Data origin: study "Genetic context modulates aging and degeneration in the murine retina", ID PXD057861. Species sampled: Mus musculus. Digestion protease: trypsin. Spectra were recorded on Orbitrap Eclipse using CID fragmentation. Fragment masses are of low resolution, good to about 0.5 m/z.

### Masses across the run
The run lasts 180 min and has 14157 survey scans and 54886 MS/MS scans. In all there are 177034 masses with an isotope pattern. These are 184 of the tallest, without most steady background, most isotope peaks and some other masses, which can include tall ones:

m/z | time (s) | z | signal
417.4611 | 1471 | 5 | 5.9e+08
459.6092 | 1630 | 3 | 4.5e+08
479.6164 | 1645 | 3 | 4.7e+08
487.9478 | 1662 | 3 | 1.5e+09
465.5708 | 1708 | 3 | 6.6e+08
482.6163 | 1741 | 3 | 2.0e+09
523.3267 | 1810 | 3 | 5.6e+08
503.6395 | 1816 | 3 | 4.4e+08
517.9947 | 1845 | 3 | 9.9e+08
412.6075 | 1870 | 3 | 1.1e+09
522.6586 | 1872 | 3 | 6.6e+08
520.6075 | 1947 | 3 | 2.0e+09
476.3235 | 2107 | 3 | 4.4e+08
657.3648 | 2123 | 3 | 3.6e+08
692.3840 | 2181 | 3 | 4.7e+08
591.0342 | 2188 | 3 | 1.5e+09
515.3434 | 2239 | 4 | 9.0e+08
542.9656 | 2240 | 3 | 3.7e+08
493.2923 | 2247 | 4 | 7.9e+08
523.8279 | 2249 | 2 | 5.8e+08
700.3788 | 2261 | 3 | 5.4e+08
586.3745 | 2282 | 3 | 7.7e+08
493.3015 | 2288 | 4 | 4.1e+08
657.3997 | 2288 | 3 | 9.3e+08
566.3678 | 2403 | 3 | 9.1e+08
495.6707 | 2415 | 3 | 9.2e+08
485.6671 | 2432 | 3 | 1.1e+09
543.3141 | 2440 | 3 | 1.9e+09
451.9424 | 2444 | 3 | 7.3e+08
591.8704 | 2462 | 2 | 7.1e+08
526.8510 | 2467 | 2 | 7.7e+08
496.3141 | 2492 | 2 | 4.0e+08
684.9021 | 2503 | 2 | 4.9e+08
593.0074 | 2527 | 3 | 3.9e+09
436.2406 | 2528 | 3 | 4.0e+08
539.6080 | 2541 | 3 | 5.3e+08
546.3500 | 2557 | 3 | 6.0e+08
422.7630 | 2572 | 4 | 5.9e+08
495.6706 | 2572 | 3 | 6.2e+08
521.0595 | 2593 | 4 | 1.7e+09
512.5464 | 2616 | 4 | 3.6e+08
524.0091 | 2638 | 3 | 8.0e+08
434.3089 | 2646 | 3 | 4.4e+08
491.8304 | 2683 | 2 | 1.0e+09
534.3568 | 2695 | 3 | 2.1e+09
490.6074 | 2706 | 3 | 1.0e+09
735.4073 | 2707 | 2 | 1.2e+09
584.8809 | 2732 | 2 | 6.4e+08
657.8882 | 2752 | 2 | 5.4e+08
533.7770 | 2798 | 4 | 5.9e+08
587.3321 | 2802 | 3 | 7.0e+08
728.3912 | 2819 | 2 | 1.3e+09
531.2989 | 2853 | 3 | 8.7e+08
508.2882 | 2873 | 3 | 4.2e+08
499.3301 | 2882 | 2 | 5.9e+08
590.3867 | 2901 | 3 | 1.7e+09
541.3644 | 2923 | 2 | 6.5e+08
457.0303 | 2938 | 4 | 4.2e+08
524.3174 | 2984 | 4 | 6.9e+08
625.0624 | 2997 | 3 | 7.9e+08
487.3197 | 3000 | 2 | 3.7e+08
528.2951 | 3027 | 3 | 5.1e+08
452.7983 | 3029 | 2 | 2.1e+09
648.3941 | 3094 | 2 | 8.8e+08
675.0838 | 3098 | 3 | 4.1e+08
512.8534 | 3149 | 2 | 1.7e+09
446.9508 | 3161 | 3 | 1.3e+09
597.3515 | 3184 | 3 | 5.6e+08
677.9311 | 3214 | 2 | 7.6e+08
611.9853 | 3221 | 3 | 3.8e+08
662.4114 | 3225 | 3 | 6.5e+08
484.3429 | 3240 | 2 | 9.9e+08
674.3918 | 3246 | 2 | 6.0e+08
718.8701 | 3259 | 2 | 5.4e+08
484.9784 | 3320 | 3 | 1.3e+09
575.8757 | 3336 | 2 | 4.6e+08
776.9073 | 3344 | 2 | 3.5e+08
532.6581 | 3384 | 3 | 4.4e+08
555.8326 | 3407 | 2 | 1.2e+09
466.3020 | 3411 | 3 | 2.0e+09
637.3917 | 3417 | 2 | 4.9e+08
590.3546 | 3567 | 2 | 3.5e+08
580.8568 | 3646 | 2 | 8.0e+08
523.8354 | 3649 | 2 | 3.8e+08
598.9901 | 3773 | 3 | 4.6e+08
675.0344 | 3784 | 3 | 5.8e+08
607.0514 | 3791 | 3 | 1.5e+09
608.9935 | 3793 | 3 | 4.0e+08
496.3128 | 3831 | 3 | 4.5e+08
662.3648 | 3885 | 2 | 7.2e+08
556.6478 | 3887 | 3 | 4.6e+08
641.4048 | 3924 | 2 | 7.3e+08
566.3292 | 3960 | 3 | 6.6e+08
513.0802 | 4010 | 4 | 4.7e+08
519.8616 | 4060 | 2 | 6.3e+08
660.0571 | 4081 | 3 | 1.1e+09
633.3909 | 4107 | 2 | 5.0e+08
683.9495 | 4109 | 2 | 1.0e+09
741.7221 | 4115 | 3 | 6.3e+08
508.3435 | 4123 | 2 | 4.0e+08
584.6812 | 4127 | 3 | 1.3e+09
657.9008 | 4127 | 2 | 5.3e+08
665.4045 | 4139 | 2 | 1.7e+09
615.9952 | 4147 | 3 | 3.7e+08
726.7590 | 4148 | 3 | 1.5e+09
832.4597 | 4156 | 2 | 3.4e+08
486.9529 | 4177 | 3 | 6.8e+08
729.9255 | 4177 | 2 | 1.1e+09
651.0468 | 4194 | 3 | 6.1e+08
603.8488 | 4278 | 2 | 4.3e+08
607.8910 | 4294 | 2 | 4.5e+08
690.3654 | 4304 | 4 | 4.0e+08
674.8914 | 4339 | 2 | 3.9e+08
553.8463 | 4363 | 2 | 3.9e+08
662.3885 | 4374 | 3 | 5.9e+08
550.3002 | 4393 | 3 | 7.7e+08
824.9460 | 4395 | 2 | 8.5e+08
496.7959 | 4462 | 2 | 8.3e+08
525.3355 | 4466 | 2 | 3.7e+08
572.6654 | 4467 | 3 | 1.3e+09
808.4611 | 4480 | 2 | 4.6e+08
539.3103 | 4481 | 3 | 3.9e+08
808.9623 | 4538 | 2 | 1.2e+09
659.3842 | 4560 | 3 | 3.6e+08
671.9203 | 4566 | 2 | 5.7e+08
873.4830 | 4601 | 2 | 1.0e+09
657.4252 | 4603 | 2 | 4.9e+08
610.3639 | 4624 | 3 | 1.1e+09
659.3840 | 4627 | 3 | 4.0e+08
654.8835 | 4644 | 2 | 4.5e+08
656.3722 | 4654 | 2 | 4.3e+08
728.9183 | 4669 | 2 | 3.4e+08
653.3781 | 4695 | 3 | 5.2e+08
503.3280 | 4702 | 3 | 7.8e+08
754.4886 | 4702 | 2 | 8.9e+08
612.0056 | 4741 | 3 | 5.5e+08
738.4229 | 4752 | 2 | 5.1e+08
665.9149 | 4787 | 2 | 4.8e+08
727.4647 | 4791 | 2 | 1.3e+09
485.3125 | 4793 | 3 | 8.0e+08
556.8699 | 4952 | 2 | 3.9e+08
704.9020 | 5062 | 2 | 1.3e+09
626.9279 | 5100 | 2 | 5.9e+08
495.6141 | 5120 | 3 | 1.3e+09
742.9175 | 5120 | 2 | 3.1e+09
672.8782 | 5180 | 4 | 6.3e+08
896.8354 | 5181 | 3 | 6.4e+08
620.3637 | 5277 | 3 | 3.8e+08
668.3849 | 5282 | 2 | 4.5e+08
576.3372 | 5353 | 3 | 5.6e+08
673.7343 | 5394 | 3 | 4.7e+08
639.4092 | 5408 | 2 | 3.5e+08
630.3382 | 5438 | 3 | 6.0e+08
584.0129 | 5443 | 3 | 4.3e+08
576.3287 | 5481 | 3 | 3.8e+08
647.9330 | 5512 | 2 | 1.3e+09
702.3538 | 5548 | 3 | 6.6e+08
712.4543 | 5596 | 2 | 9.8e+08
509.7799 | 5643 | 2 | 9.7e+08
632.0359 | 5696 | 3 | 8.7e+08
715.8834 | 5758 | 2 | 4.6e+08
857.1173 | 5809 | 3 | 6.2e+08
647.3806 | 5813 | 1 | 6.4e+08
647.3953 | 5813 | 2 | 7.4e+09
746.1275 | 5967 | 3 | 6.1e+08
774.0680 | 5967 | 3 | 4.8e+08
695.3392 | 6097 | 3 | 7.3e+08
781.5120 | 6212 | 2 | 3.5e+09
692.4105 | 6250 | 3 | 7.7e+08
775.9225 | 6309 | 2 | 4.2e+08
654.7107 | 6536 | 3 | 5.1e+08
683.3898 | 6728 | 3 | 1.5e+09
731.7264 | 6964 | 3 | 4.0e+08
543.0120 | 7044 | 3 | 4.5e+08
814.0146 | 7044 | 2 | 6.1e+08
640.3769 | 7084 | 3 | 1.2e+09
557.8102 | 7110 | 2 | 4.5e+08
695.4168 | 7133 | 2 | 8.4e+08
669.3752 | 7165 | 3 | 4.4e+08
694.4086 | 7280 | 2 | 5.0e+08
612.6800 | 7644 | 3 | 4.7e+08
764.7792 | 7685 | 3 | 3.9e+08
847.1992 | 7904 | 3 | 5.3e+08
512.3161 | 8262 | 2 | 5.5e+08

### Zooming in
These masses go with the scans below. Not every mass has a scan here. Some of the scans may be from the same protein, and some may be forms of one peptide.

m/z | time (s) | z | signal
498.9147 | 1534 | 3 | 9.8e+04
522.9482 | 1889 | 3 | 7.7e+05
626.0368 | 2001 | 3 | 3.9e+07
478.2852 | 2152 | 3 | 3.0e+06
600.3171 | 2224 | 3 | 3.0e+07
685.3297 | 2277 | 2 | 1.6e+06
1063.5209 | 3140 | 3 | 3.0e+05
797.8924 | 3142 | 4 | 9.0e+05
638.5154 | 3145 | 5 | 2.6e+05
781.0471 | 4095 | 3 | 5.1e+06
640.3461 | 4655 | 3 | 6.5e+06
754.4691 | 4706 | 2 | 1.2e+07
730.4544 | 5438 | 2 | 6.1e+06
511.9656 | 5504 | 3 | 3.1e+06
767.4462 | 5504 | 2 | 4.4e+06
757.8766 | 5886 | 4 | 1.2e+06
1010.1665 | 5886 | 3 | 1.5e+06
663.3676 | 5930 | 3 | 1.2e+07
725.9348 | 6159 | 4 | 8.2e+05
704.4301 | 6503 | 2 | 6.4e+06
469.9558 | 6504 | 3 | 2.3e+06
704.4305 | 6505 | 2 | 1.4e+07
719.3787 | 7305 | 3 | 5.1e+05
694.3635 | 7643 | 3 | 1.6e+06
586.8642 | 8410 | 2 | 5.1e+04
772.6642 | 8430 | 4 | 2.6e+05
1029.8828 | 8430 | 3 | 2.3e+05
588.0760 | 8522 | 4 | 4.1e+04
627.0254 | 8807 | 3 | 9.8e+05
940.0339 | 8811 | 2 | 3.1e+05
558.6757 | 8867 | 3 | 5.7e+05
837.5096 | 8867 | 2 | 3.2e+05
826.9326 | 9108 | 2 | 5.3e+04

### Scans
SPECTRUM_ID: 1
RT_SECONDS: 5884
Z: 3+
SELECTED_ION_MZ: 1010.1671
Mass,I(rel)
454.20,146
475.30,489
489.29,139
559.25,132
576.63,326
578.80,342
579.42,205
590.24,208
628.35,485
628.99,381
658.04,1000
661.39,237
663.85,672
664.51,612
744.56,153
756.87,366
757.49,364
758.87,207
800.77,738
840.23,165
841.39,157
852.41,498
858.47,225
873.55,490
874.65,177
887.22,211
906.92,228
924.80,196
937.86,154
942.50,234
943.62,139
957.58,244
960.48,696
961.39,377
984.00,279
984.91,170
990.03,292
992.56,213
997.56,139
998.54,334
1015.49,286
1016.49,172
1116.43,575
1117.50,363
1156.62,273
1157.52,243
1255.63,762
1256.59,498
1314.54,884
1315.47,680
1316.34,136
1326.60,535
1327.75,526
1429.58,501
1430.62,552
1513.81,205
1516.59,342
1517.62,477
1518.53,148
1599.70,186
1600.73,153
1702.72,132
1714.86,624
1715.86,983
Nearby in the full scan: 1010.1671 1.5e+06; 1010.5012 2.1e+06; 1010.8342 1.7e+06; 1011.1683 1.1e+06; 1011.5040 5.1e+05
Marked peaks:
* 475.30 = y4
* 590.24 = y5 +D
* 661.39 = y6 +A
* 1015.49 = y9 +PQE
* 1116.43 = y10 +T
* 1314.54 = y12 +PT
* 1429.58 = y13 +D
* 1516.59 = y14 +S
* 758.87 = y14^2
* 1702.72 = y15 +W
* 887.22 = y16^2 +A
* 489.29 = b2 +[TMTpro]-AL
* 873.55 = b6
* 960.48 = b7 +S
* 1156.62 = b9 +PV
* 1255.63 = b10 +V
* 1599.70 = b13 +AWS
* 800.77 = b13^2
* 1714.86 = b14 +D
* 906.92 = b15^2 +P
* 942.50 = b7-H2O
* 998.54 = b17-H2O^2
* 874.65 = b6 isotope
* 943.62 = b7-H2O isotope
* 961.39 = b7 isotope
* 1016.49 = y9 isotope
* 1117.50 = y10 isotope
* 1157.52 = b9 isotope
* 1256.59 = b10 isotope
* 1315.47 = y12 isotope
* 1430.62 = y13 isotope
* 1600.73 = b13 isotope
Top hit: [TMTpro]-ALSPAESPVVAWSDPTTPQEADGQDR [confident]

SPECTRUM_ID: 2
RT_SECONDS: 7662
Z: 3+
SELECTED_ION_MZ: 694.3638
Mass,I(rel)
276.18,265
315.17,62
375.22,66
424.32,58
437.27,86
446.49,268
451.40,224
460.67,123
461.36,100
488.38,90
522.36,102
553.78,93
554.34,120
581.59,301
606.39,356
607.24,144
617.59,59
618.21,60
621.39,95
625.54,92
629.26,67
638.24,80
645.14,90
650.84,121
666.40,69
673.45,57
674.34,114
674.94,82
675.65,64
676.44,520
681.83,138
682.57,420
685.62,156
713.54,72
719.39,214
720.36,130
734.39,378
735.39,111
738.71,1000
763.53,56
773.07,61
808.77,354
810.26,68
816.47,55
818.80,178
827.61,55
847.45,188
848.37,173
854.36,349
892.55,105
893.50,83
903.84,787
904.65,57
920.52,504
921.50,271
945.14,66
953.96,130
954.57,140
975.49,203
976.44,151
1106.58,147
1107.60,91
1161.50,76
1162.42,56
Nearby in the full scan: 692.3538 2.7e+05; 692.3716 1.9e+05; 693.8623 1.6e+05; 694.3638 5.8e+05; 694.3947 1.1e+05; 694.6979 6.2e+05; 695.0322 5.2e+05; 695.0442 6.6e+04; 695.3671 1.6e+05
Marked peaks:
* 276.18 = y2 +TR
* 375.22 = y3 +V
* 606.39 = y5 +C[Carbamidomethyl]A
* 719.39 = y6 +L
* 847.45 = y7 +Q
* 424.32 = y7^2
* 975.49 = y8 +Q
* 488.38 = y8^2
* 1161.50 = y9 +W
* 581.59 = y9^2
* 674.34 = y10^2 +W
* 621.39 = b4
* 734.39 = b5 +L
* 920.52 = b6 +W
* 1106.58 = b7 +W
* 553.78 = b7^2
* 681.83 = b9^2 +QQ
* 738.71 = b10^2 +L
* 854.36 = b12^2 +C[Carbamidomethyl]A
* 903.84 = b13^2 +V
* 953.96 = b14^2 +T
* 945.14 = b14-H2O^2
* 522.36 = a3
* 892.55 = a6
* 607.24 = y5 isotope
* 720.36 = y6 isotope
* 735.39 = b5 isotope
* 921.50 = b6 isotope
* 976.44 = y8 isotope
* 1107.60 = b7 isotope
* 1162.42 = y9 isotope
Top hit: [TMTpro]-GGMALWWQQLC[Carbamidomethyl]AVTR [confident]

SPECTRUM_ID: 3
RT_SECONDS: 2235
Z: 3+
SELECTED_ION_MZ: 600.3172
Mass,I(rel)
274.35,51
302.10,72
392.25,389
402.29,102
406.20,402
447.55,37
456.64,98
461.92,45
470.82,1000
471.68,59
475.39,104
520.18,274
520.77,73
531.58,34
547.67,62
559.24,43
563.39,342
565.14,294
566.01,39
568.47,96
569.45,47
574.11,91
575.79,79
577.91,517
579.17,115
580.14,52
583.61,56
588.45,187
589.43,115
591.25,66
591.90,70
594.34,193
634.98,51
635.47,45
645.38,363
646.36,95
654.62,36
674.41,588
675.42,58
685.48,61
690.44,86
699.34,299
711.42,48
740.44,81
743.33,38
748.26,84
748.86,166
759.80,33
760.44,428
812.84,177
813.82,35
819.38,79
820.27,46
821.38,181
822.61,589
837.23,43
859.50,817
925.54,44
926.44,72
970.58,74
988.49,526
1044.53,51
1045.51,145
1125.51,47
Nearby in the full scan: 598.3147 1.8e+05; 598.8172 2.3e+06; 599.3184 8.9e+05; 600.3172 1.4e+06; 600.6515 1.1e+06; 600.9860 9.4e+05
Marked peaks:
* 402.29 = y3 +VQR
* 645.38 = y5 +NE
* 760.44 = y6 +D
* 859.50 = y7 +V
* 988.49 = y8 +E
* 1125.51 = y9 +H
* 563.39 = y9^2
* 475.39 = b2 +[TMTpro]-GI
* 674.41 = b4 +QA
* 406.20 = b5^2 +H
* 470.82 = b6^2 +E
* 520.18 = b7^2 +V
* 577.91 = b8^2 +D
* 634.98 = b9^2 +N
* 699.34 = b10^2 +E
* 748.86 = b11^2 +V
* 812.84 = b12^2 +Q
* 743.33 = y6-NH3
* 690.44 = b10-H2O^2
* 594.34 = prec-H2O^3
* 646.36 = y5 isotope
* 675.42 = b4 isotope
Top hit: [TMTpro]-GIQAHEVDNEVQR [confident]

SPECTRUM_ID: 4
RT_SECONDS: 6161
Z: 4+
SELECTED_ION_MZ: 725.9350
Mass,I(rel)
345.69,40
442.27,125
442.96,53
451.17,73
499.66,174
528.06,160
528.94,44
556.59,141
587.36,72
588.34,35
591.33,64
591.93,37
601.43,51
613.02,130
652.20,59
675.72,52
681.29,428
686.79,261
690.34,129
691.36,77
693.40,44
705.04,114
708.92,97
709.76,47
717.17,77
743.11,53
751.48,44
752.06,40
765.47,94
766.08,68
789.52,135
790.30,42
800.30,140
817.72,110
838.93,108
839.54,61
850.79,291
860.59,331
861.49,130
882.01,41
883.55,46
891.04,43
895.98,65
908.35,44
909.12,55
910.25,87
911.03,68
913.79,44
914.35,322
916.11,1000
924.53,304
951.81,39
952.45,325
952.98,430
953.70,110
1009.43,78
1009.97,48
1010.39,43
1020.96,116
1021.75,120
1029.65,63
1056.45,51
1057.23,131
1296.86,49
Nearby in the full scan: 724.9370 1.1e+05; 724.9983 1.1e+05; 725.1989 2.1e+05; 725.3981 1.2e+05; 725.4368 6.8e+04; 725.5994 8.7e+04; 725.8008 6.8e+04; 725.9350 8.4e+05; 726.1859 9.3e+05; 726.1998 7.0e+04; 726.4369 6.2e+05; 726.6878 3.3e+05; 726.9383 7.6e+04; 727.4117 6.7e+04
Marked peaks:
* 883.55 = y2 +K[TMTpro]K[TMTpro]
* 442.27 = y2^2
* 556.59 = y4^2 +LD
* 613.02 = y5^2 +I
* 686.79 = y6^2 +F
* 743.11 = y7^2 +L
* 800.30 = y8^2 +N
* 850.79 = y9^2 +T
* 924.53 = y10^2 +F
* 952.98 = y11^2 +G
* 1020.96 = y12^2 +H
* 681.29 = y12^3
* 705.04 = y13^3 +A
* 591.33 = b3 +[TMTpro]-TAN
* 690.34 = b4 +V
* 789.52 = b5 +V
* 860.59 = b6 +A
* 528.06 = b8^2 +HG
* 601.43 = b9^2 +F
* 708.92 = b11^2 +TN
* 765.47 = b12^2 +L
* 838.93 = b13^2 +F
* 817.72 = b17^3
* 499.66 = b7^2 or y3^2
* 861.49 = b6 isotope
Top hit: [TMTpro]-TANVVAHGFTNLFILDK[TMTpro]K[TMTpro] [confident]

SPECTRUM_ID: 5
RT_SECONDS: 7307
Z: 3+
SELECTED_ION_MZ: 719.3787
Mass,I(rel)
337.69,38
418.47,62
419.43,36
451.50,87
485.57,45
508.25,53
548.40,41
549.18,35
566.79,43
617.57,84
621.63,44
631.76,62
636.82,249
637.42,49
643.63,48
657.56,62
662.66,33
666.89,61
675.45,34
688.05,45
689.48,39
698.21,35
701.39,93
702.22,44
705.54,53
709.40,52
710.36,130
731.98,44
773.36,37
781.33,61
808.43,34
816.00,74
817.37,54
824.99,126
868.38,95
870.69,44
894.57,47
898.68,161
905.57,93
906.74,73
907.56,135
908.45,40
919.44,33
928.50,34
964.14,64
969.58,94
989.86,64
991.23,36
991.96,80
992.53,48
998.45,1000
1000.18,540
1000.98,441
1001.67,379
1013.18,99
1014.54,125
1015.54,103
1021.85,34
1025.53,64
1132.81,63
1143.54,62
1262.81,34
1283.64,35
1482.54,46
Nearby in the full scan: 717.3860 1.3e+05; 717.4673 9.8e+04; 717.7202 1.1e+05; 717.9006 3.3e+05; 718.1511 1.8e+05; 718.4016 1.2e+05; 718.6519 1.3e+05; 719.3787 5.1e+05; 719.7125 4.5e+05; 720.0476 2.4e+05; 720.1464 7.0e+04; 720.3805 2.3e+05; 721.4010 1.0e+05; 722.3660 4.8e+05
Marked peaks:
* 508.25 = y3 +FWR
* 781.33 = y5 +SW
* 894.57 = y6 +L
* 1025.53 = y7 +M
* 337.69 = b3^2 +[TMTpro]-VNR
* 1262.81 = b8
* 631.76 = b8^2
* 731.98 = b10^2 +LS
* 824.99 = b11^2 +W
* 898.68 = b12^2 +F
* 928.50 = b6-NH3
* 868.38 = y13-NH3^2 or y13-H2O^2
Top hit: [TMTpro]-VNRPSSWMLSWFWR [fairly confident]

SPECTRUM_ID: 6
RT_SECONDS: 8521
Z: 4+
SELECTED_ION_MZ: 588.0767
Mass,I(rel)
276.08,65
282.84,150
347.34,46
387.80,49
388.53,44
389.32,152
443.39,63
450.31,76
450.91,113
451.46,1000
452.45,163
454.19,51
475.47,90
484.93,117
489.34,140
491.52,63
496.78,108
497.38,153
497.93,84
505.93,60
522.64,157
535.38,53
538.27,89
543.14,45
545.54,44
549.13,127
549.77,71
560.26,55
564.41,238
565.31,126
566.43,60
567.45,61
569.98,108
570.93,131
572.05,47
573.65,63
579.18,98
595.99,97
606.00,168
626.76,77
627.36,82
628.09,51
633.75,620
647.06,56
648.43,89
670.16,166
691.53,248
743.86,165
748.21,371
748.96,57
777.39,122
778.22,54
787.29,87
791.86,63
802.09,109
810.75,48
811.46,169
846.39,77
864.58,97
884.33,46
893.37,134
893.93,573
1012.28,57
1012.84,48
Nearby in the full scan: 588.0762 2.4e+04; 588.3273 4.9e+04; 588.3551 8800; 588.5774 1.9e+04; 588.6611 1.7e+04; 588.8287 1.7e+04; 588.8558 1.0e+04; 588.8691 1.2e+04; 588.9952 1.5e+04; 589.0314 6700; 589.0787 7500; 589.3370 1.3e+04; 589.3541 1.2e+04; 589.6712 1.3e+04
Marked peaks:
* 451.46 = y1 +K[TMTpro]
* 564.41 = y2 +L
* 282.84 = y2^2
* 484.93 = y6^2
* 606.00 = y8^2 +LE
* 670.16 = y9^2 +Q
* 743.86 = y10^2 +F
* 787.29 = y11^2 +S
* 535.38 = b2 +[TMTpro]-DD
* 648.43 = b3 +L
* 777.39 = b4 +E
* 864.58 = b5 +S
* 691.53 = b9^2
* 748.21 = b10^2 +I
* 893.93 = b13^2 +SGF
* 846.39 = b5-H2O
* 452.45 = y1 isotope
* 778.22 = b4 isotope
Top hit: [TMTpro]-DDLESFQLEISGFLK[TMTpro] [confident]

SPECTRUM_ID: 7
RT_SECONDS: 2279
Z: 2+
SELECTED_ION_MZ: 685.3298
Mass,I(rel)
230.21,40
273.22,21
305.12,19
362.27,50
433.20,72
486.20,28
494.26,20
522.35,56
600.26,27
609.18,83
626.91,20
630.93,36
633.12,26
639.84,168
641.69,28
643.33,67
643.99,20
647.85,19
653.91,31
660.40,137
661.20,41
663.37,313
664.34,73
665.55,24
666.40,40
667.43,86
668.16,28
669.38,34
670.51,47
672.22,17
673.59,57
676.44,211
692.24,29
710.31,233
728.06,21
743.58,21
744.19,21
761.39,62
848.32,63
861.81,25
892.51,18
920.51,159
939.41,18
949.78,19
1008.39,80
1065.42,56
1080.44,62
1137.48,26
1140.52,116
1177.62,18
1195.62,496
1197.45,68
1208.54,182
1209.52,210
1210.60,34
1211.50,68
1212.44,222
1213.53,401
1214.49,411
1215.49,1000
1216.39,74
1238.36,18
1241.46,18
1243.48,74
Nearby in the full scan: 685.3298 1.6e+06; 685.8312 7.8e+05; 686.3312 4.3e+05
Marked peaks:
* 660.40 = y5
* 761.39 = y6 +T
* 848.32 = y7 +S
* 1008.39 = y8 +C[Carbamidomethyl]
* 362.27 = b1 +[TMTpro]-G
* 522.35 = b2 +C[Carbamidomethyl]
* 609.18 = b3 +S
* 710.31 = b4 +T
* 920.51 = b6 +PL
* 1080.44 = b7 +C[Carbamidomethyl]
* 1195.62 = b8 +D
* 433.20 = y3-NH3
* 643.33 = y5-NH3
* 692.24 = b4-H2O
* 494.26 = a2
* 676.44 = prec-H2O^2
Top hit: [TMTpro]-GC[Carbamidomethyl]STPLC[Carbamidomethyl]DR [confident]

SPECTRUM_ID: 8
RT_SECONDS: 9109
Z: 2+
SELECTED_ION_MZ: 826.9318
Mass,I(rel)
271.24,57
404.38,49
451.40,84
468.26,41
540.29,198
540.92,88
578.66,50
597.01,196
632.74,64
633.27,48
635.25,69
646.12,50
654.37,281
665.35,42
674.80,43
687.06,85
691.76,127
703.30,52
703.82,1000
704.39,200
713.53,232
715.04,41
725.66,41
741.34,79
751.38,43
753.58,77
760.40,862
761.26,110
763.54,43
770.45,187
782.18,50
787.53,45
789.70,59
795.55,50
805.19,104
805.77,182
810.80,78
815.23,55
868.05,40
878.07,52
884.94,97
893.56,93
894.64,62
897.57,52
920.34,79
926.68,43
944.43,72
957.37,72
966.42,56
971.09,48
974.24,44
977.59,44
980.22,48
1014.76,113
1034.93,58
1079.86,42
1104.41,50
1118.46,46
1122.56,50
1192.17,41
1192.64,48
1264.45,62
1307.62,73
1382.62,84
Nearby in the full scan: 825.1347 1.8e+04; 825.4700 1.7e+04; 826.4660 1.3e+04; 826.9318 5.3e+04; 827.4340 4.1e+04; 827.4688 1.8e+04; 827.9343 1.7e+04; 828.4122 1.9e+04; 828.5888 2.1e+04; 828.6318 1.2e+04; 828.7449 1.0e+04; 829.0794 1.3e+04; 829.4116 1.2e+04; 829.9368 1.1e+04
Marked peaks:
* 687.06 = y6
* 1122.56 = y9 +C[Carbamidomethyl]C[Carbamidomethyl]D
* 966.42 = b5
* 1192.64 = b7 +IL
* 1307.62 = b8 +D
* 944.43 = y8-H2O
* 1104.41 = y9-H2O
Top hit: [TMTpro]-LIC[Carbamidomethyl]C[Carbamidomethyl]DILDVLD [fairly confident]

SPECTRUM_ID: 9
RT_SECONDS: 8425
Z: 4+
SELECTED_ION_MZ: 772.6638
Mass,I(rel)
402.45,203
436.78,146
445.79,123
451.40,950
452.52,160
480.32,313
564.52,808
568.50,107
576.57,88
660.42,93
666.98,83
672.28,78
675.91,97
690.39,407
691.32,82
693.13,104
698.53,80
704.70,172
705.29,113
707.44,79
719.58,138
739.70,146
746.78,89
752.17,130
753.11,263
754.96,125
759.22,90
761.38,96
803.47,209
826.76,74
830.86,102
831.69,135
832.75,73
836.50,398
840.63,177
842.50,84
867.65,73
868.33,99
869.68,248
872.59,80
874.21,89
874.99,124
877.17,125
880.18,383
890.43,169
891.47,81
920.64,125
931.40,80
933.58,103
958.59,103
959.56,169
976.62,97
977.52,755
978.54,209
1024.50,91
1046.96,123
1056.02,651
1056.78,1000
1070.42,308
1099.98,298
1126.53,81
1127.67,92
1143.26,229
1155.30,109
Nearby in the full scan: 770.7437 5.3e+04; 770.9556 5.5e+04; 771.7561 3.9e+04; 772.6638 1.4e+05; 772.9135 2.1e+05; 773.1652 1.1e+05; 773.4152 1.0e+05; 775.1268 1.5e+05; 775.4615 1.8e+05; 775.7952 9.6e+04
Marked peaks:
* 451.40 = y1 +K[TMTpro]
* 564.52 = y2 +I
* 836.50 = y5 +GSQ
* 568.50 = y7^2 +WL
* 869.68 = y12^2
* 1056.02 = y15^2 +PEF
* 1143.26 = y17^2 +SS
* 690.39 = b5
* 803.47 = b6 +L
* 890.43 = b7 +S
* 977.52 = b8 +S
* 675.91 = b11^2 +PEF
* 719.58 = b12^2 +S
* 840.63 = b14^2 +EL
* 920.64 = b15^2 +C[Carbamidomethyl]
* 1070.42 = b17^2 +IW
* 1126.53 = b18^2 +L
* 1155.30 = b19^2 +G
* 672.28 = b5-H2O
* 959.56 = b8-H2O
* 666.98 = b11-H2O^2
* 452.52 = y1 isotope
* 691.32 = b5 isotope
* 891.47 = b7 isotope
* 978.54 = b8 isotope
Top hit: [TMTpro]-AAEGGLSSPEFSELC[Carbamidomethyl]IWLGSQIK[TMTpro] [confident]

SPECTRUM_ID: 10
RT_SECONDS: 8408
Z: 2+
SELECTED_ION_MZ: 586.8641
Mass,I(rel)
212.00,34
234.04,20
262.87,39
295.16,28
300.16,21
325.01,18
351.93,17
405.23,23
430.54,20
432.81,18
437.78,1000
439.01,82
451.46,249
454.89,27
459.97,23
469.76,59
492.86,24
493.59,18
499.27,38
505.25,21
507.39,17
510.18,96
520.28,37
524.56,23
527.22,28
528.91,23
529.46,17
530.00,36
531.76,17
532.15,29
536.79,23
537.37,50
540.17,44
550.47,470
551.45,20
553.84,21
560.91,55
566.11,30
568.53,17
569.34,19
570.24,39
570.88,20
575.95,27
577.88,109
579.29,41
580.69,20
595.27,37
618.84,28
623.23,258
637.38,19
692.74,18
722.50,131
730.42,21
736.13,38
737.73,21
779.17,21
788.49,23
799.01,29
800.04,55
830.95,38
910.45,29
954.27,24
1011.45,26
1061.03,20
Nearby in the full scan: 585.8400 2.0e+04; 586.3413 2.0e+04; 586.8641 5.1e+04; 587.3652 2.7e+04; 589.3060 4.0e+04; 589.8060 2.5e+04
Marked peaks: nothing assigned
Top hit: unidentified

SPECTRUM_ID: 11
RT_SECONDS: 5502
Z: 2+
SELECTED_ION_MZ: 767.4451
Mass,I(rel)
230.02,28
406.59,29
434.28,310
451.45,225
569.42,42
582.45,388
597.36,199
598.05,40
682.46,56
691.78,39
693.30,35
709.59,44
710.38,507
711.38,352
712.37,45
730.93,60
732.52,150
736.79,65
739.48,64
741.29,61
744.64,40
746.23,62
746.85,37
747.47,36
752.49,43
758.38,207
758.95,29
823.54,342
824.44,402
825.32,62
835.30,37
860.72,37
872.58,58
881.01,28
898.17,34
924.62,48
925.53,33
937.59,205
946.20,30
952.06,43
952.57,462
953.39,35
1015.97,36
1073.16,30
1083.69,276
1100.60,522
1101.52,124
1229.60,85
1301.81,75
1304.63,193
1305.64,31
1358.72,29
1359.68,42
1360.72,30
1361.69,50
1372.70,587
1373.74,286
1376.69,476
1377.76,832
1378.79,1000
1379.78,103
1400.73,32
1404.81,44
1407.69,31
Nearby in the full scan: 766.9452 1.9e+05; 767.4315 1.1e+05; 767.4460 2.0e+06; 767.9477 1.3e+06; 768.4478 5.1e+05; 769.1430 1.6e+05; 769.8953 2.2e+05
Marked peaks:
* 451.45 = y1 +K[TMTpro]
* 582.45 = y2 +M
* 824.44 = y4 +LE
* 937.59 = y5 +L
* 1100.60 = y6 +Y
* 434.28 = b1 +[TMTpro]-E
* 597.36 = b2 +Y
* 710.38 = b3 +L
* 823.54 = b4 +L
* 952.57 = b5 +E
* 1083.69 = b6 +M
* 569.42 = a2
* 682.46 = a3
* 924.62 = a5
* 758.38 = prec-H2O^2
* 825.32 = y4 isotope
* 953.39 = b5 isotope
* 1101.52 = y6 isotope
Top hit: [TMTpro]-EYLLEMK[TMTpro] [confident]

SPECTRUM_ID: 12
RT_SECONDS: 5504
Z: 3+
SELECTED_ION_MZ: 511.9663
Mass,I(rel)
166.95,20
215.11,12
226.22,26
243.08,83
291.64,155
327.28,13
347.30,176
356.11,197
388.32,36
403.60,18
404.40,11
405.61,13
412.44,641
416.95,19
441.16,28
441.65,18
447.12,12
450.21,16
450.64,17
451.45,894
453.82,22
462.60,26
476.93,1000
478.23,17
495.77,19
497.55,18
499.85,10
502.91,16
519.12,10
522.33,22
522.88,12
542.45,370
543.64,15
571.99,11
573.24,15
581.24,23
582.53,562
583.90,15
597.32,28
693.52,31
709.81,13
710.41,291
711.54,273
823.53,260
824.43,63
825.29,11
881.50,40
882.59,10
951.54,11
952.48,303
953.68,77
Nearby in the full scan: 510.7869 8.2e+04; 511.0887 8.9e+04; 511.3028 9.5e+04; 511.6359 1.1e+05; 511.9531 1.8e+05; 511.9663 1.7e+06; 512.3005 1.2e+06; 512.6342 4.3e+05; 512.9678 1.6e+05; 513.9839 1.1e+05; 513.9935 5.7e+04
Same neutral mass as scan 11, at another charge and at about the same time. Shared peaks include that scan's b2, b3, b4, b5, y1 and y2.
Marked peaks:
* 451.45 = y1 +K[TMTpro]
* 226.22 = y1^2
* 582.53 = y2 +M
* 291.64 = y2^2
* 597.32 = b2 +[TMTpro]-EY
* 710.41 = b3 +L
* 823.53 = b4 +L
* 412.44 = b4^2
* 952.48 = b5 +E
* 476.93 = b5^2
* 542.45 = b6^2 +M
* 356.11 = y3^2 or b3^2
* 953.68 = b5 isotope
Top hit: [TMTpro]-EYLLEMK[TMTpro] [confident]

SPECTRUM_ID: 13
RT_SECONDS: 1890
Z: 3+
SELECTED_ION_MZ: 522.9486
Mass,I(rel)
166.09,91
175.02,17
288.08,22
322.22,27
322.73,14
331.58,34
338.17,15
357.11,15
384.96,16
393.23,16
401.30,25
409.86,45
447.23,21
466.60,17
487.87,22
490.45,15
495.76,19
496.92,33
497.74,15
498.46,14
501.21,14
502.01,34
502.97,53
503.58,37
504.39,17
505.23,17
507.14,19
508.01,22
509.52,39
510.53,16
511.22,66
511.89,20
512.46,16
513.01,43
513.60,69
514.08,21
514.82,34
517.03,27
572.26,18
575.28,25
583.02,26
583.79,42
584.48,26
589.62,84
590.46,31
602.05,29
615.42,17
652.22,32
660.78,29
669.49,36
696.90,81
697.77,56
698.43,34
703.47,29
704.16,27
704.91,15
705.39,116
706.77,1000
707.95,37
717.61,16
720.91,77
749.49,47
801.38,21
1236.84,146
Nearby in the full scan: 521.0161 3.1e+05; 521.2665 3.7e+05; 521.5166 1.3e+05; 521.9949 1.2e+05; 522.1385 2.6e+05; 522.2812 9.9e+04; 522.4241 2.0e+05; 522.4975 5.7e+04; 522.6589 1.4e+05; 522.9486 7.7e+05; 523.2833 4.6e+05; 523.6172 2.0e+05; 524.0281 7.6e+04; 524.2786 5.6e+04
Marked peaks:
* 166.09 = y2^2 +RR
* 503.58 = y4 +GD
* 409.86 = y7^2 +PAF
* 496.92 = y9^2 +SS
* 447.23 = b2 +[TMTpro]-AA
* 749.49 = b5 +QSS
* 1236.84 = b10
* 696.90 = b11^2 +R
* 703.47 = y6-H2O
* 504.39 = y4 isotope
Top hit: [TMTpro]-AAQSSPAFGDRR [confident]

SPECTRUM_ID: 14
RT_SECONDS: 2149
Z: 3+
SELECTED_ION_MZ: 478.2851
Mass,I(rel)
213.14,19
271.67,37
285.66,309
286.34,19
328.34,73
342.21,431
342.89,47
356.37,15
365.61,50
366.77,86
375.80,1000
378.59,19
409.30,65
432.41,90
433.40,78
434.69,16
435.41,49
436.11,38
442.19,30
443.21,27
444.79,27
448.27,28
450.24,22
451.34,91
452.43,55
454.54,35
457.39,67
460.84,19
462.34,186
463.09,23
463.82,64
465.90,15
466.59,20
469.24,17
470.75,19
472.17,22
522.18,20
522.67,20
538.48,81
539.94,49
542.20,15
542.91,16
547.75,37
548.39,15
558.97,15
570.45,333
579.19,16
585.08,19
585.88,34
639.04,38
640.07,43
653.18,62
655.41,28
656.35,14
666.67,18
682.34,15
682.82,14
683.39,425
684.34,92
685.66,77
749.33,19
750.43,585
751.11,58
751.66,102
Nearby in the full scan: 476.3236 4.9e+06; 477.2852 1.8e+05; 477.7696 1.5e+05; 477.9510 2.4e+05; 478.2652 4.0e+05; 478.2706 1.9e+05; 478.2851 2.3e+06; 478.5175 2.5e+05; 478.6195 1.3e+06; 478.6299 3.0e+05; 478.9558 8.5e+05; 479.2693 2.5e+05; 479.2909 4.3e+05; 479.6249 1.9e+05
Marked peaks:
* 451.34 = y1 +K[TMTpro]
* 538.48 = y2 +S
* 750.43 = y4 +PD
* 375.80 = y4^2
* 432.41 = y5^2 +I
* 570.45 = b2 +[TMTpro]-QH
* 285.66 = b2^2
* 683.39 = b3 +I
* 342.21 = b3^2
* 448.27 = b5^2 +PD
* 366.77 = y4-H2O^2
* 655.41 = a3
* 684.34 = b3 isotope
Top hit: [TMTpro]-QHIPDSK[TMTpro] [confident]

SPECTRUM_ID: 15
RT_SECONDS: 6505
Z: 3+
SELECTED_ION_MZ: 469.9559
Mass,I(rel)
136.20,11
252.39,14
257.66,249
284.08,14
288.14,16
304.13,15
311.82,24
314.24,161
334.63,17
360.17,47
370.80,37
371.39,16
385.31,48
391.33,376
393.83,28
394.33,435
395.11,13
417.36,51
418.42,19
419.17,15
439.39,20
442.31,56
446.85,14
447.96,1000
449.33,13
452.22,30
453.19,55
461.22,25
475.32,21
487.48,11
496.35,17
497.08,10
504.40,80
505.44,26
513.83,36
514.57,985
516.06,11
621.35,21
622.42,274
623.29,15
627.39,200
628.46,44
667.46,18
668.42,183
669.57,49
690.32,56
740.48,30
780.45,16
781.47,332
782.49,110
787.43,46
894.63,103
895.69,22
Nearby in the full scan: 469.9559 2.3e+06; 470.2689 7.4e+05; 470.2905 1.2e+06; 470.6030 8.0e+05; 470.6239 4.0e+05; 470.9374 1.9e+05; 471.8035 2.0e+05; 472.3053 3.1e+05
Marked peaks:
* 417.36 = y3 +LER
* 257.66 = y4^2 +P
* 627.39 = y5 +L
* 314.24 = y5^2
* 740.48 = y6 +I
* 370.80 = y6^2
* 452.22 = y7^2 +Y
* 668.42 = b3 +[TMTpro]-LSY
* 781.47 = b4 +I
* 391.33 = b4^2
* 894.63 = b5 +L
* 447.96 = b5^2
* 628.46 = y5 isotope
* 669.57 = b3 isotope
* 782.49 = b4 isotope
* 895.69 = b5 isotope
Top hit: [TMTpro]-LSYILPLER [confident]

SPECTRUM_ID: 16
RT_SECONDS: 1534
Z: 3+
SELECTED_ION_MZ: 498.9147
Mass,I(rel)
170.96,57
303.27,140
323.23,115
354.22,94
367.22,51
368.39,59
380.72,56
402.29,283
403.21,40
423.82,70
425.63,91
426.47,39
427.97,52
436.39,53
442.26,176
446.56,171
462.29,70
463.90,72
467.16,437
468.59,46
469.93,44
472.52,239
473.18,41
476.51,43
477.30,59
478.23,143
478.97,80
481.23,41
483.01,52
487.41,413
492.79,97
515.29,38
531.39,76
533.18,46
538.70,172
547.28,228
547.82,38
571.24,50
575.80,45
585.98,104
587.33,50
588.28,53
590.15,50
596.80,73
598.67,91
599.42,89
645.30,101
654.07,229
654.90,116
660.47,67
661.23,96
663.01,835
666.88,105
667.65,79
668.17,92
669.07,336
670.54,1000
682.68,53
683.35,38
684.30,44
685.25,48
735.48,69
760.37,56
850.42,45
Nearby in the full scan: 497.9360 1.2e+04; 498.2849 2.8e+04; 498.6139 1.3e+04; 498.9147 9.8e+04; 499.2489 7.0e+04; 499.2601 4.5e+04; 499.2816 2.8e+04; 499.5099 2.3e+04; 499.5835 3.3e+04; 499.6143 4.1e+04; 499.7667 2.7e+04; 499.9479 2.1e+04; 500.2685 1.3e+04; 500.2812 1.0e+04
Compared with scan 3, this peptide measures about 304.21 Da lighter. Recurring here: scan 3's y3, y5 and y6. Moved by the same mass, divided by the ion's charge: scan 3's b7^2 to 368.39, b8^2 to 425.63, b10^2 to 547.28, b11^2 to 596.80, b12^2 to 661.23.
Marked peaks:
* 303.27 = y2 +QR
* 402.29 = y3 +V
* 531.39 = y4 +E
* 645.30 = y5 +N
* 323.23 = y5^2
* 760.37 = y6 +D
* 380.72 = y6^2
* 598.67 = y10^2
* 663.01 = y11^2 +Q
* 442.26 = y11^3
* 735.48 = b7
* 368.39 = b7^2
* 850.42 = b8 +D
* 425.63 = b8^2
* 547.28 = b10^2 +NE
* 596.80 = b11^2 +V
* 661.23 = b12^2 +Q
* 654.07 = y11-H2O^2
* 403.21 = y3 isotope
Top hit: GIQAHEVDNEVQR [confident]

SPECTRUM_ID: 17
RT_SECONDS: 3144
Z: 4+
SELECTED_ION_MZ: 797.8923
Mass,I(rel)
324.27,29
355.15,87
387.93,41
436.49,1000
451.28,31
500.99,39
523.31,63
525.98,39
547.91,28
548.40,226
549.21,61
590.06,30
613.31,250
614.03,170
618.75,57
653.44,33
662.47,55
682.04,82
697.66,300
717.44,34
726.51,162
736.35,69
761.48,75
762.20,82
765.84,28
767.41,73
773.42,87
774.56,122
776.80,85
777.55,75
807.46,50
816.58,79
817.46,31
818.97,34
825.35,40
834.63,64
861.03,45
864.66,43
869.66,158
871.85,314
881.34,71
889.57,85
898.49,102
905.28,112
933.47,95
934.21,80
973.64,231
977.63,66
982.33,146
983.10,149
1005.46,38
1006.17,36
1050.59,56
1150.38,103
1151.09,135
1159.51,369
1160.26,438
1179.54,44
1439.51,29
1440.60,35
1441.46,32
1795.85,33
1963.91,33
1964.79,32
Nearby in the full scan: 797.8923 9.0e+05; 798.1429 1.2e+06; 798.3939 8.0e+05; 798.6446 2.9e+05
Marked peaks:
* 548.40 = y2 +PK[TMTpro]
* 774.56 = y4 +PE
* 387.93 = y4^2
* 871.85 = y5 +P
* 436.49 = y5^2
* 500.99 = y6^2 +E
* 613.31 = y8^2 +PQ
* 697.66 = y10^2 +PA
* 761.48 = y11^2 +Q
* 818.97 = y12^2 +D
* 869.66 = y13^2 +T
* 905.28 = y14^2 +A
* 933.47 = y15^2 +G
* 1005.46 = y17^2 +GS
* 736.35 = b4
* 807.46 = b5 +A
* 864.66 = b6 +G
* 1050.59 = b8 +GE
* 1179.54 = b9 +E
* 726.51 = b13^2
* 776.80 = b14^2 +T
* 834.63 = b15^2 +D
* 1795.85 = b16 +Q
* 898.49 = b16^2
* 1963.91 = b18 +PA
* 982.33 = b18^2
* 1159.51 = b21^2 +PQE
* 717.44 = b13-H2O^2
* 825.35 = b15-H2O^2
* 889.57 = b16-H2O^2
* 973.64 = b18-H2O^2
* 549.21 = y2 isotope
* 1964.79 = b18 isotope
Top hit: [TMTpro]-SSQEAGGEEGSGATDQPAPQEPPEPK[TMTpro] [confident]

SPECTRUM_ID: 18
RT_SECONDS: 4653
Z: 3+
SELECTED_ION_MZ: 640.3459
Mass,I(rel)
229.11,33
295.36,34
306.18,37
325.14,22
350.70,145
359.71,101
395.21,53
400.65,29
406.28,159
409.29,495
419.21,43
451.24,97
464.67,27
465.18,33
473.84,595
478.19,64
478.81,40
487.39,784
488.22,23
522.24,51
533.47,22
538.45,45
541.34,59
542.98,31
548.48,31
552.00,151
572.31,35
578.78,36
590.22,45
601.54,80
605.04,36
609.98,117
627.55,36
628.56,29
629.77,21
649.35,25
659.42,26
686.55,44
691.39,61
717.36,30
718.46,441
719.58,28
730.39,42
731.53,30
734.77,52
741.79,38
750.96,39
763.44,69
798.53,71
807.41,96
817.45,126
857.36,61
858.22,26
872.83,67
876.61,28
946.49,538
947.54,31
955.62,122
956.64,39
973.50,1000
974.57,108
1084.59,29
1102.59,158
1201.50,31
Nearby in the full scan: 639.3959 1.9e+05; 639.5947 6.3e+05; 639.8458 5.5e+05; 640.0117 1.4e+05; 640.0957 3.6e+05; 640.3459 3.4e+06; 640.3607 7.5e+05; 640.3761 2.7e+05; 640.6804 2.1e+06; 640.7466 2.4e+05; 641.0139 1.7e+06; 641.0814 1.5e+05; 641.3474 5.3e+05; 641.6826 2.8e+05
Marked peaks:
* 306.18 = y2 +MR
* 419.21 = y3 +I
* 649.35 = y5 +TE
* 325.14 = y5^2
* 763.44 = y6 +N
* 876.61 = y7 +L
* 973.50 = y8 +P
* 487.39 = y8^2
* 1102.59 = y9 +E
* 552.00 = y9^2
* 601.54 = y10^2 +V
* 406.28 = b1 +[TMTpro]-T
* 718.46 = b4 +PSQ
* 359.71 = b4^2
* 817.45 = b5 +V
* 409.29 = b5^2
* 946.49 = b6 +E
* 473.84 = b6^2
* 686.55 = b10^2
* 750.96 = b11^2 +E
* 807.41 = b12^2 +I
* 955.62 = y8-H2O
* 1084.59 = y9-H2O
* 572.31 = b3-H2O
* 719.58 = b4 isotope
* 947.54 = b6 isotope
* 956.64 = y8-H2O isotope
* 974.57 = y8 isotope
Top hit: [TMTpro]-TPSQVEPLNTEIMR [confident]

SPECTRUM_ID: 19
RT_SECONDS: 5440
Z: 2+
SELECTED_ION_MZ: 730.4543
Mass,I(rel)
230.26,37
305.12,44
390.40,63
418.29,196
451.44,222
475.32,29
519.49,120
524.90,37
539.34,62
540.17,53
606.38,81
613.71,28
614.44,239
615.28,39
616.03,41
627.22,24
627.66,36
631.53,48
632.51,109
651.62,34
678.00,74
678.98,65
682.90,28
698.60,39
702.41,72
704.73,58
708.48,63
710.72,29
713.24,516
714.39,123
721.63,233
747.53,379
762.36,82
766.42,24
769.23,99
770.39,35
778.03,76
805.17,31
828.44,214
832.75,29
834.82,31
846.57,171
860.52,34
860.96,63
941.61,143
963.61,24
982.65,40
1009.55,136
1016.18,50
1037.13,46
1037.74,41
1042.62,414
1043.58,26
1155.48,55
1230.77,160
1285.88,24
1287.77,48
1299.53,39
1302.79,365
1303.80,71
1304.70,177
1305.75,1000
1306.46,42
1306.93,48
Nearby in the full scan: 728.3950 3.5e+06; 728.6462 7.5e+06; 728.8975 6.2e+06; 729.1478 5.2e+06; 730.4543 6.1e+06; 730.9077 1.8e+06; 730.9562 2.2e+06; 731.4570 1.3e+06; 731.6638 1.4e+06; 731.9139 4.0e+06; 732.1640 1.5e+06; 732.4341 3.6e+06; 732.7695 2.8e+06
Marked peaks:
* 451.44 = y1 +K[TMTpro]
* 828.44 = y4 +DVY
* 941.61 = y5 +L
* 1042.62 = y6 +T
* 418.29 = b1 +[TMTpro]-L
* 519.49 = b2 +T
* 632.51 = b3 +L
* 747.53 = b4 +D
* 846.57 = b5 +V
* 1009.55 = b6 +Y
* 390.40 = a1
* 614.44 = y2 or b3-H2O
* 721.63 = prec-H2O^2
* 1043.58 = y6 isotope
Top hit: [TMTpro]-LTLDVYK[TMTpro] [confident]

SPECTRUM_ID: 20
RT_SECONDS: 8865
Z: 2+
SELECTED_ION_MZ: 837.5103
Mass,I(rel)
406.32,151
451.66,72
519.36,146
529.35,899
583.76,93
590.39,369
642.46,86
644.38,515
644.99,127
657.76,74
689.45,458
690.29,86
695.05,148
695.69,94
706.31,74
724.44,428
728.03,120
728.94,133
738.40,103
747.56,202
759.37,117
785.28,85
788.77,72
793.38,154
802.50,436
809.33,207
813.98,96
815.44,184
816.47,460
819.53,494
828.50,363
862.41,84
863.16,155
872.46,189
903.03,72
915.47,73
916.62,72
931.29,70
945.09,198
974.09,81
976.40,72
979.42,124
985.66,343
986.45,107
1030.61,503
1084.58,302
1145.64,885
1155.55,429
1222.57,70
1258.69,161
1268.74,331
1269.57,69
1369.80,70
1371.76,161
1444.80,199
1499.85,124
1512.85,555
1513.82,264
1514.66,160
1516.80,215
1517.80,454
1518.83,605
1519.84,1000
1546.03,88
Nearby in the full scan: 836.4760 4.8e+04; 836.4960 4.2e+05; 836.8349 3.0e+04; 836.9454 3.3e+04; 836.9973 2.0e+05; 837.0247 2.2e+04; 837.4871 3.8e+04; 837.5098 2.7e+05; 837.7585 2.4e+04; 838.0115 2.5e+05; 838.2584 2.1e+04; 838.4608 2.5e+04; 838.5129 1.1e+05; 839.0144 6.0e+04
Marked peaks:
* 529.35 = y4
* 644.38 = y5 +D
* 759.37 = y6 +D
* 872.46 = y7 +L
* 985.66 = y8 +L
* 1084.58 = y9 +V
* 1155.55 = y10 +A
* 1268.74 = y11 +I
* 406.32 = b1 +[TMTpro]-T
* 519.36 = b2 +I
* 590.39 = b3 +A
* 689.45 = b4 +V
* 802.50 = b5 +L
* 915.47 = b6 +L
* 1030.61 = b7 +D
* 1145.64 = b8 +D
* 1258.69 = b9 +I
* 1371.76 = b10 +L
* 1499.85 = b11 +Q
* 828.50 = prec-H2O^2
* 690.29 = b4 isotope
* 1269.57 = y11 isotope
Top hit: [TMTpro]-TIAVLLDDILQR [confident]

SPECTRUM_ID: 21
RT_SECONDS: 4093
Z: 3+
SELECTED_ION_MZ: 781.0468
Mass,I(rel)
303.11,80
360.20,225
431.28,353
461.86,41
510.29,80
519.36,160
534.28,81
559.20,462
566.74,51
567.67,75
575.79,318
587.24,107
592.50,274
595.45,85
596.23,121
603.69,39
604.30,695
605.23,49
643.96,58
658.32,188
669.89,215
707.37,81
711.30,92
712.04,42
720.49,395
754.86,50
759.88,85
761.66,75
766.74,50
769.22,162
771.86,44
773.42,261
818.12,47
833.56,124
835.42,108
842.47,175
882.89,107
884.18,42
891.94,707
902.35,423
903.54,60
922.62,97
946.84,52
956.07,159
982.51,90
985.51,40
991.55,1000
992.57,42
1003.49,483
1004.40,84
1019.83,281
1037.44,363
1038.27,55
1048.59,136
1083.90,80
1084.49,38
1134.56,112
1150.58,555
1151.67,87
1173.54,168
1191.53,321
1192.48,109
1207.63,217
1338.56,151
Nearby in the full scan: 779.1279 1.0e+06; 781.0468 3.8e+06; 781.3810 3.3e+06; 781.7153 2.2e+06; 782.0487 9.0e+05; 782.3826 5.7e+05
Marked peaks:
* 303.11 = y3 +GAR
* 360.20 = y4 +G
* 431.28 = y5 +A
* 559.20 = y6 +Q
* 658.32 = y7 +V
* 773.42 = y8 +D
* 902.35 = y9 +E
* 1003.49 = y10 +T
* 1134.56 = y11 +M
* 567.67 = y11^2
* 1191.53 = y12 +G
* 596.23 = y12^2
* 818.12 = y16^2
* 592.50 = b3 +[TMTpro]-SSI
* 707.37 = b4 +D
* 835.42 = b5 +Q
* 922.62 = b6 +S
* 461.86 = b6^2
* 1037.44 = b7 +D
* 519.36 = b7^2
* 1150.58 = b8 +I
* 575.79 = b8^2
* 1207.63 = b9 +G
* 604.30 = b9^2
* 1338.56 = b10 +M
* 669.89 = b10^2
* 720.49 = b11^2 +T
* 842.47 = b13^2 +ED
* 891.94 = b14^2 +V
* 956.07 = b15^2 +Q
* 991.55 = b16^2 +A
* 1019.83 = b17^2 +G
* 1048.59 = b18^2 +G
* 1083.90 = b19^2 +A
* 985.51 = y10-H2O
* 1173.54 = y12-H2O
* 587.24 = y12-H2O^2
* 643.96 = y13-H2O^2
* 711.30 = b11-H2O^2
* 833.56 = b13-H2O^2
* 882.89 = b14-H2O^2
* 946.84 = b15-H2O^2
* 982.51 = b16-H2O^2
* 903.54 = y9 isotope
* 1004.40 = y10 isotope
* 1038.27 = b7 isotope
* 1151.67 = b8 isotope
* 1192.48 = y12 isotope
Top hit: [TMTpro]-SSIDQSDIGMTEDVQAGGAR [confident]

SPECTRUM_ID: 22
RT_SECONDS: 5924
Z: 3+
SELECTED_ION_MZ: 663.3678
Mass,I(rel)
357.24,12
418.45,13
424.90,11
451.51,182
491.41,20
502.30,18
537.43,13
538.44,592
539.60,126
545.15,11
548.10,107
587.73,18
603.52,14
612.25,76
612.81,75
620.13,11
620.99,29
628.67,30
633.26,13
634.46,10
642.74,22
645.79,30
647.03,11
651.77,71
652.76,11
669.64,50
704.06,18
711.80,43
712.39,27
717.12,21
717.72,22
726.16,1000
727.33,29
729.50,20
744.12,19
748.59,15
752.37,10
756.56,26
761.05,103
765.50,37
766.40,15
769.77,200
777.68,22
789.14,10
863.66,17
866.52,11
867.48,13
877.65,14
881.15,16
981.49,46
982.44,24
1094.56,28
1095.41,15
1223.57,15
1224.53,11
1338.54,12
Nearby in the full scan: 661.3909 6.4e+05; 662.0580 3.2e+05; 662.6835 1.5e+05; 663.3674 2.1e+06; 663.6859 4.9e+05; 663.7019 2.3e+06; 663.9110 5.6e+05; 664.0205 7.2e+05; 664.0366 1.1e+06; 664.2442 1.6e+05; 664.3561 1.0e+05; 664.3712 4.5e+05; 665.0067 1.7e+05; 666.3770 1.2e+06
Marked peaks:
* 451.51 = y1 +K[TMTpro]
* 538.44 = y2 +S
* 981.49 = b6
* 1094.56 = b7 +L
* 548.10 = b7^2
* 726.16 = b10^2 +ENI
* 769.77 = b11^2 +S
* 717.12 = b10-H2O^2
* 539.60 = y2 isotope
* 982.44 = b6 isotope
* 1095.41 = b7 isotope
Top hit: [TMTpro]-LSEMTDLENISK[TMTpro] [confident]

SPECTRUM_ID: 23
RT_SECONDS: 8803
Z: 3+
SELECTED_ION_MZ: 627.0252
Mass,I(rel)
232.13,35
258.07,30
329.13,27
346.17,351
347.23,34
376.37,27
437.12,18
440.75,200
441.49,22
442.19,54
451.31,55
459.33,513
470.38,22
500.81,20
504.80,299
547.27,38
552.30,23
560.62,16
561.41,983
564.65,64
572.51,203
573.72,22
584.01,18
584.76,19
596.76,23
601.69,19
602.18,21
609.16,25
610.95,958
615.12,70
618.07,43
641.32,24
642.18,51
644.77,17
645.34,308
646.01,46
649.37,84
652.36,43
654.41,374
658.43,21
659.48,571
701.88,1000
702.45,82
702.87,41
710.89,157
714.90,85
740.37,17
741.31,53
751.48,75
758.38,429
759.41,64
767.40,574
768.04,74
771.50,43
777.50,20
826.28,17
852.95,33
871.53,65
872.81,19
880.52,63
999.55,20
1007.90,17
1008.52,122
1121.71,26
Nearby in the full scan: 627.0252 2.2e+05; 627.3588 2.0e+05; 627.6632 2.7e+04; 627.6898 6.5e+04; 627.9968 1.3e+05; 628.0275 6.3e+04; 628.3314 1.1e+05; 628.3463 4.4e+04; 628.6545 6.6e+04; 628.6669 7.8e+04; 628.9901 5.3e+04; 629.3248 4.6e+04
Marked peaks:
* 232.13 = y2 +GR
* 346.17 = y3 +N
* 459.33 = y4 +L
* 572.51 = y5 +L
* 659.48 = y6 +S
* 871.53 = y8 +LV
* 999.55 = y9 +Q
* 652.36 = b3 +[TMTpro]-FAE
* 751.48 = b4 +V
* 880.52 = b5 +E
* 440.75 = b5^2
* 1008.52 = b6 +Q
* 504.80 = b6^2
* 1121.71 = b7 +L
* 561.41 = b7^2
* 610.95 = b8^2 +V
* 654.41 = b9^2 +S
* 710.89 = b10^2 +L
* 767.40 = b11^2 +L
* 852.95 = b13^2 +NG
* 641.32 = y6-H2O
* 552.30 = b7-H2O^2
* 645.34 = b9-H2O^2
* 701.88 = b10-H2O^2
* 758.38 = y7 or b11-H2O^2
Top hit: [TMTpro]-FAEVEQLVSLLNGR [confident]

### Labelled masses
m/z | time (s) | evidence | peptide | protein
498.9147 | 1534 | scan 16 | GIQAHEVDNEVQR | Abca8a
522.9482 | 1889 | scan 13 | [TMTpro]-AAQSSPAFGDRR | Alad
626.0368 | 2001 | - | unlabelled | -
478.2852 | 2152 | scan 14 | [TMTpro]-QHIPDSK[TMTpro] | Abca8a
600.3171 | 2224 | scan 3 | [TMTpro]-GIQAHEVDNEVQR | Abca8a
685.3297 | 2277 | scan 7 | [TMTpro]-GC[Carbamidomethyl]STPLC[Carbamidomethyl]DR | Acsl3
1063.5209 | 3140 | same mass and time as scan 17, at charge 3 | [TMTpro]-SSQEAGGEEGSGATDQPAPQEPPEPK[TMTpro] | Cngb1
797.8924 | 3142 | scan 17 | [TMTpro]-SSQEAGGEEGSGATDQPAPQEPPEPK[TMTpro] | Cngb1
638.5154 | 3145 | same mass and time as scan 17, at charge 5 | [TMTpro]-SSQEAGGEEGSGATDQPAPQEPPEPK[TMTpro] | Cngb1
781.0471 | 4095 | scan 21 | [TMTpro]-SSIDQSDIGMTEDVQAGGAR | Abca8a
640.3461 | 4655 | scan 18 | [TMTpro]-TPSQVEPLNTEIMR | Abca8a (or a close relative)
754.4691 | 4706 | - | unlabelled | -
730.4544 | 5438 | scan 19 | [TMTpro]-LTLDVYK[TMTpro] | Abca8a
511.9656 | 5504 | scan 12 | [TMTpro]-EYLLEMK[TMTpro] | Abca8a
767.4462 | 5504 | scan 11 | [TMTpro]-EYLLEMK[TMTpro] | Abca8a
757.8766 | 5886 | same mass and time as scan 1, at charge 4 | [TMTpro]-ALSPAESPVVAWSDPTTPQEADGQDR | Cngb1
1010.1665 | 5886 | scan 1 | [TMTpro]-ALSPAESPVVAWSDPTTPQEADGQDR | Cngb1
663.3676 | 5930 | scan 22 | [TMTpro]-LSEMTDLENISK[TMTpro] | Abca8a
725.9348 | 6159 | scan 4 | [TMTpro]-TANVVAHGFTNLFILDK[TMTpro]K[TMTpro] | Cngb1
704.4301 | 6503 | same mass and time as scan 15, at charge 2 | [TMTpro]-LSYILPLER | Abca8a
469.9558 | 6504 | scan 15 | [TMTpro]-LSYILPLER | Abca8a
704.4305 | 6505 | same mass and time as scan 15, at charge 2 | [TMTpro]-LSYILPLER | Abca8a
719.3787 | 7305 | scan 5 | [TMTpro]-VNRPSSWMLSWFWR | Cngb1
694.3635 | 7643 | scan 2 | [TMTpro]-GGMALWWQQLC[Carbamidomethyl]AVTR | Abca8a
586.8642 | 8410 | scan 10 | unlabelled | -
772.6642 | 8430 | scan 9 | [TMTpro]-AAEGGLSSPEFSELC[Carbamidomethyl]IWLGSQIK[TMTpro] | Fam98b
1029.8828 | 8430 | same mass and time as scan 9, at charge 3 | [TMTpro]-AAEGGLSSPEFSELC[Carbamidomethyl]IWLGSQIK[TMTpro] | Fam98b
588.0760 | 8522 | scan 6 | [TMTpro]-DDLESFQLEISGFLK[TMTpro] | Fam98b
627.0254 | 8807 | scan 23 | [TMTpro]-FAEVEQLVSLLNGR | Abca8a
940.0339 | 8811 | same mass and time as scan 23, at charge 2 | [TMTpro]-FAEVEQLVSLLNGR | Abca8a
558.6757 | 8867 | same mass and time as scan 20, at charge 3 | [TMTpro]-TIAVLLDDILQR | Ccdc126
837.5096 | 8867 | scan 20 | [TMTpro]-TIAVLLDDILQR | Ccdc126
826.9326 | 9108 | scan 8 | [TMTpro]-LIC[Carbamidomethyl]C[Carbamidomethyl]DILDVLD | Ywhae

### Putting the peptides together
- Scans 1, 4, 5 and 17: 4 peptides of Cyclic nucleotide-gated channel beta-1 (Cngb1, E1AZ71). These scans cover residues 127-140, 603-628, 1119-1136 and 1233-1258 of its 1325 residues.
- Scans 2, 3, 11, 12, 14, 15, 16, 18, 19, 21, 22 and 23: 10 peptides of ABC-type organic anion transporter ABCA8A (Abca8a, Q8K442). These scans cover residues 500-506, 545-556, 585-597, 729-735, 744-752, 792-811, 816-829, 834-848, 1511-1517 and 1520-1533 of its 1620 residues. 1 of the peptides could also come from a close relative.
- Scans 6 and 9: 2 peptides of Protein FAM98B (Fam98b, Q80VD1). These scans cover residues 38-60 and 75-89 of its 429 residues.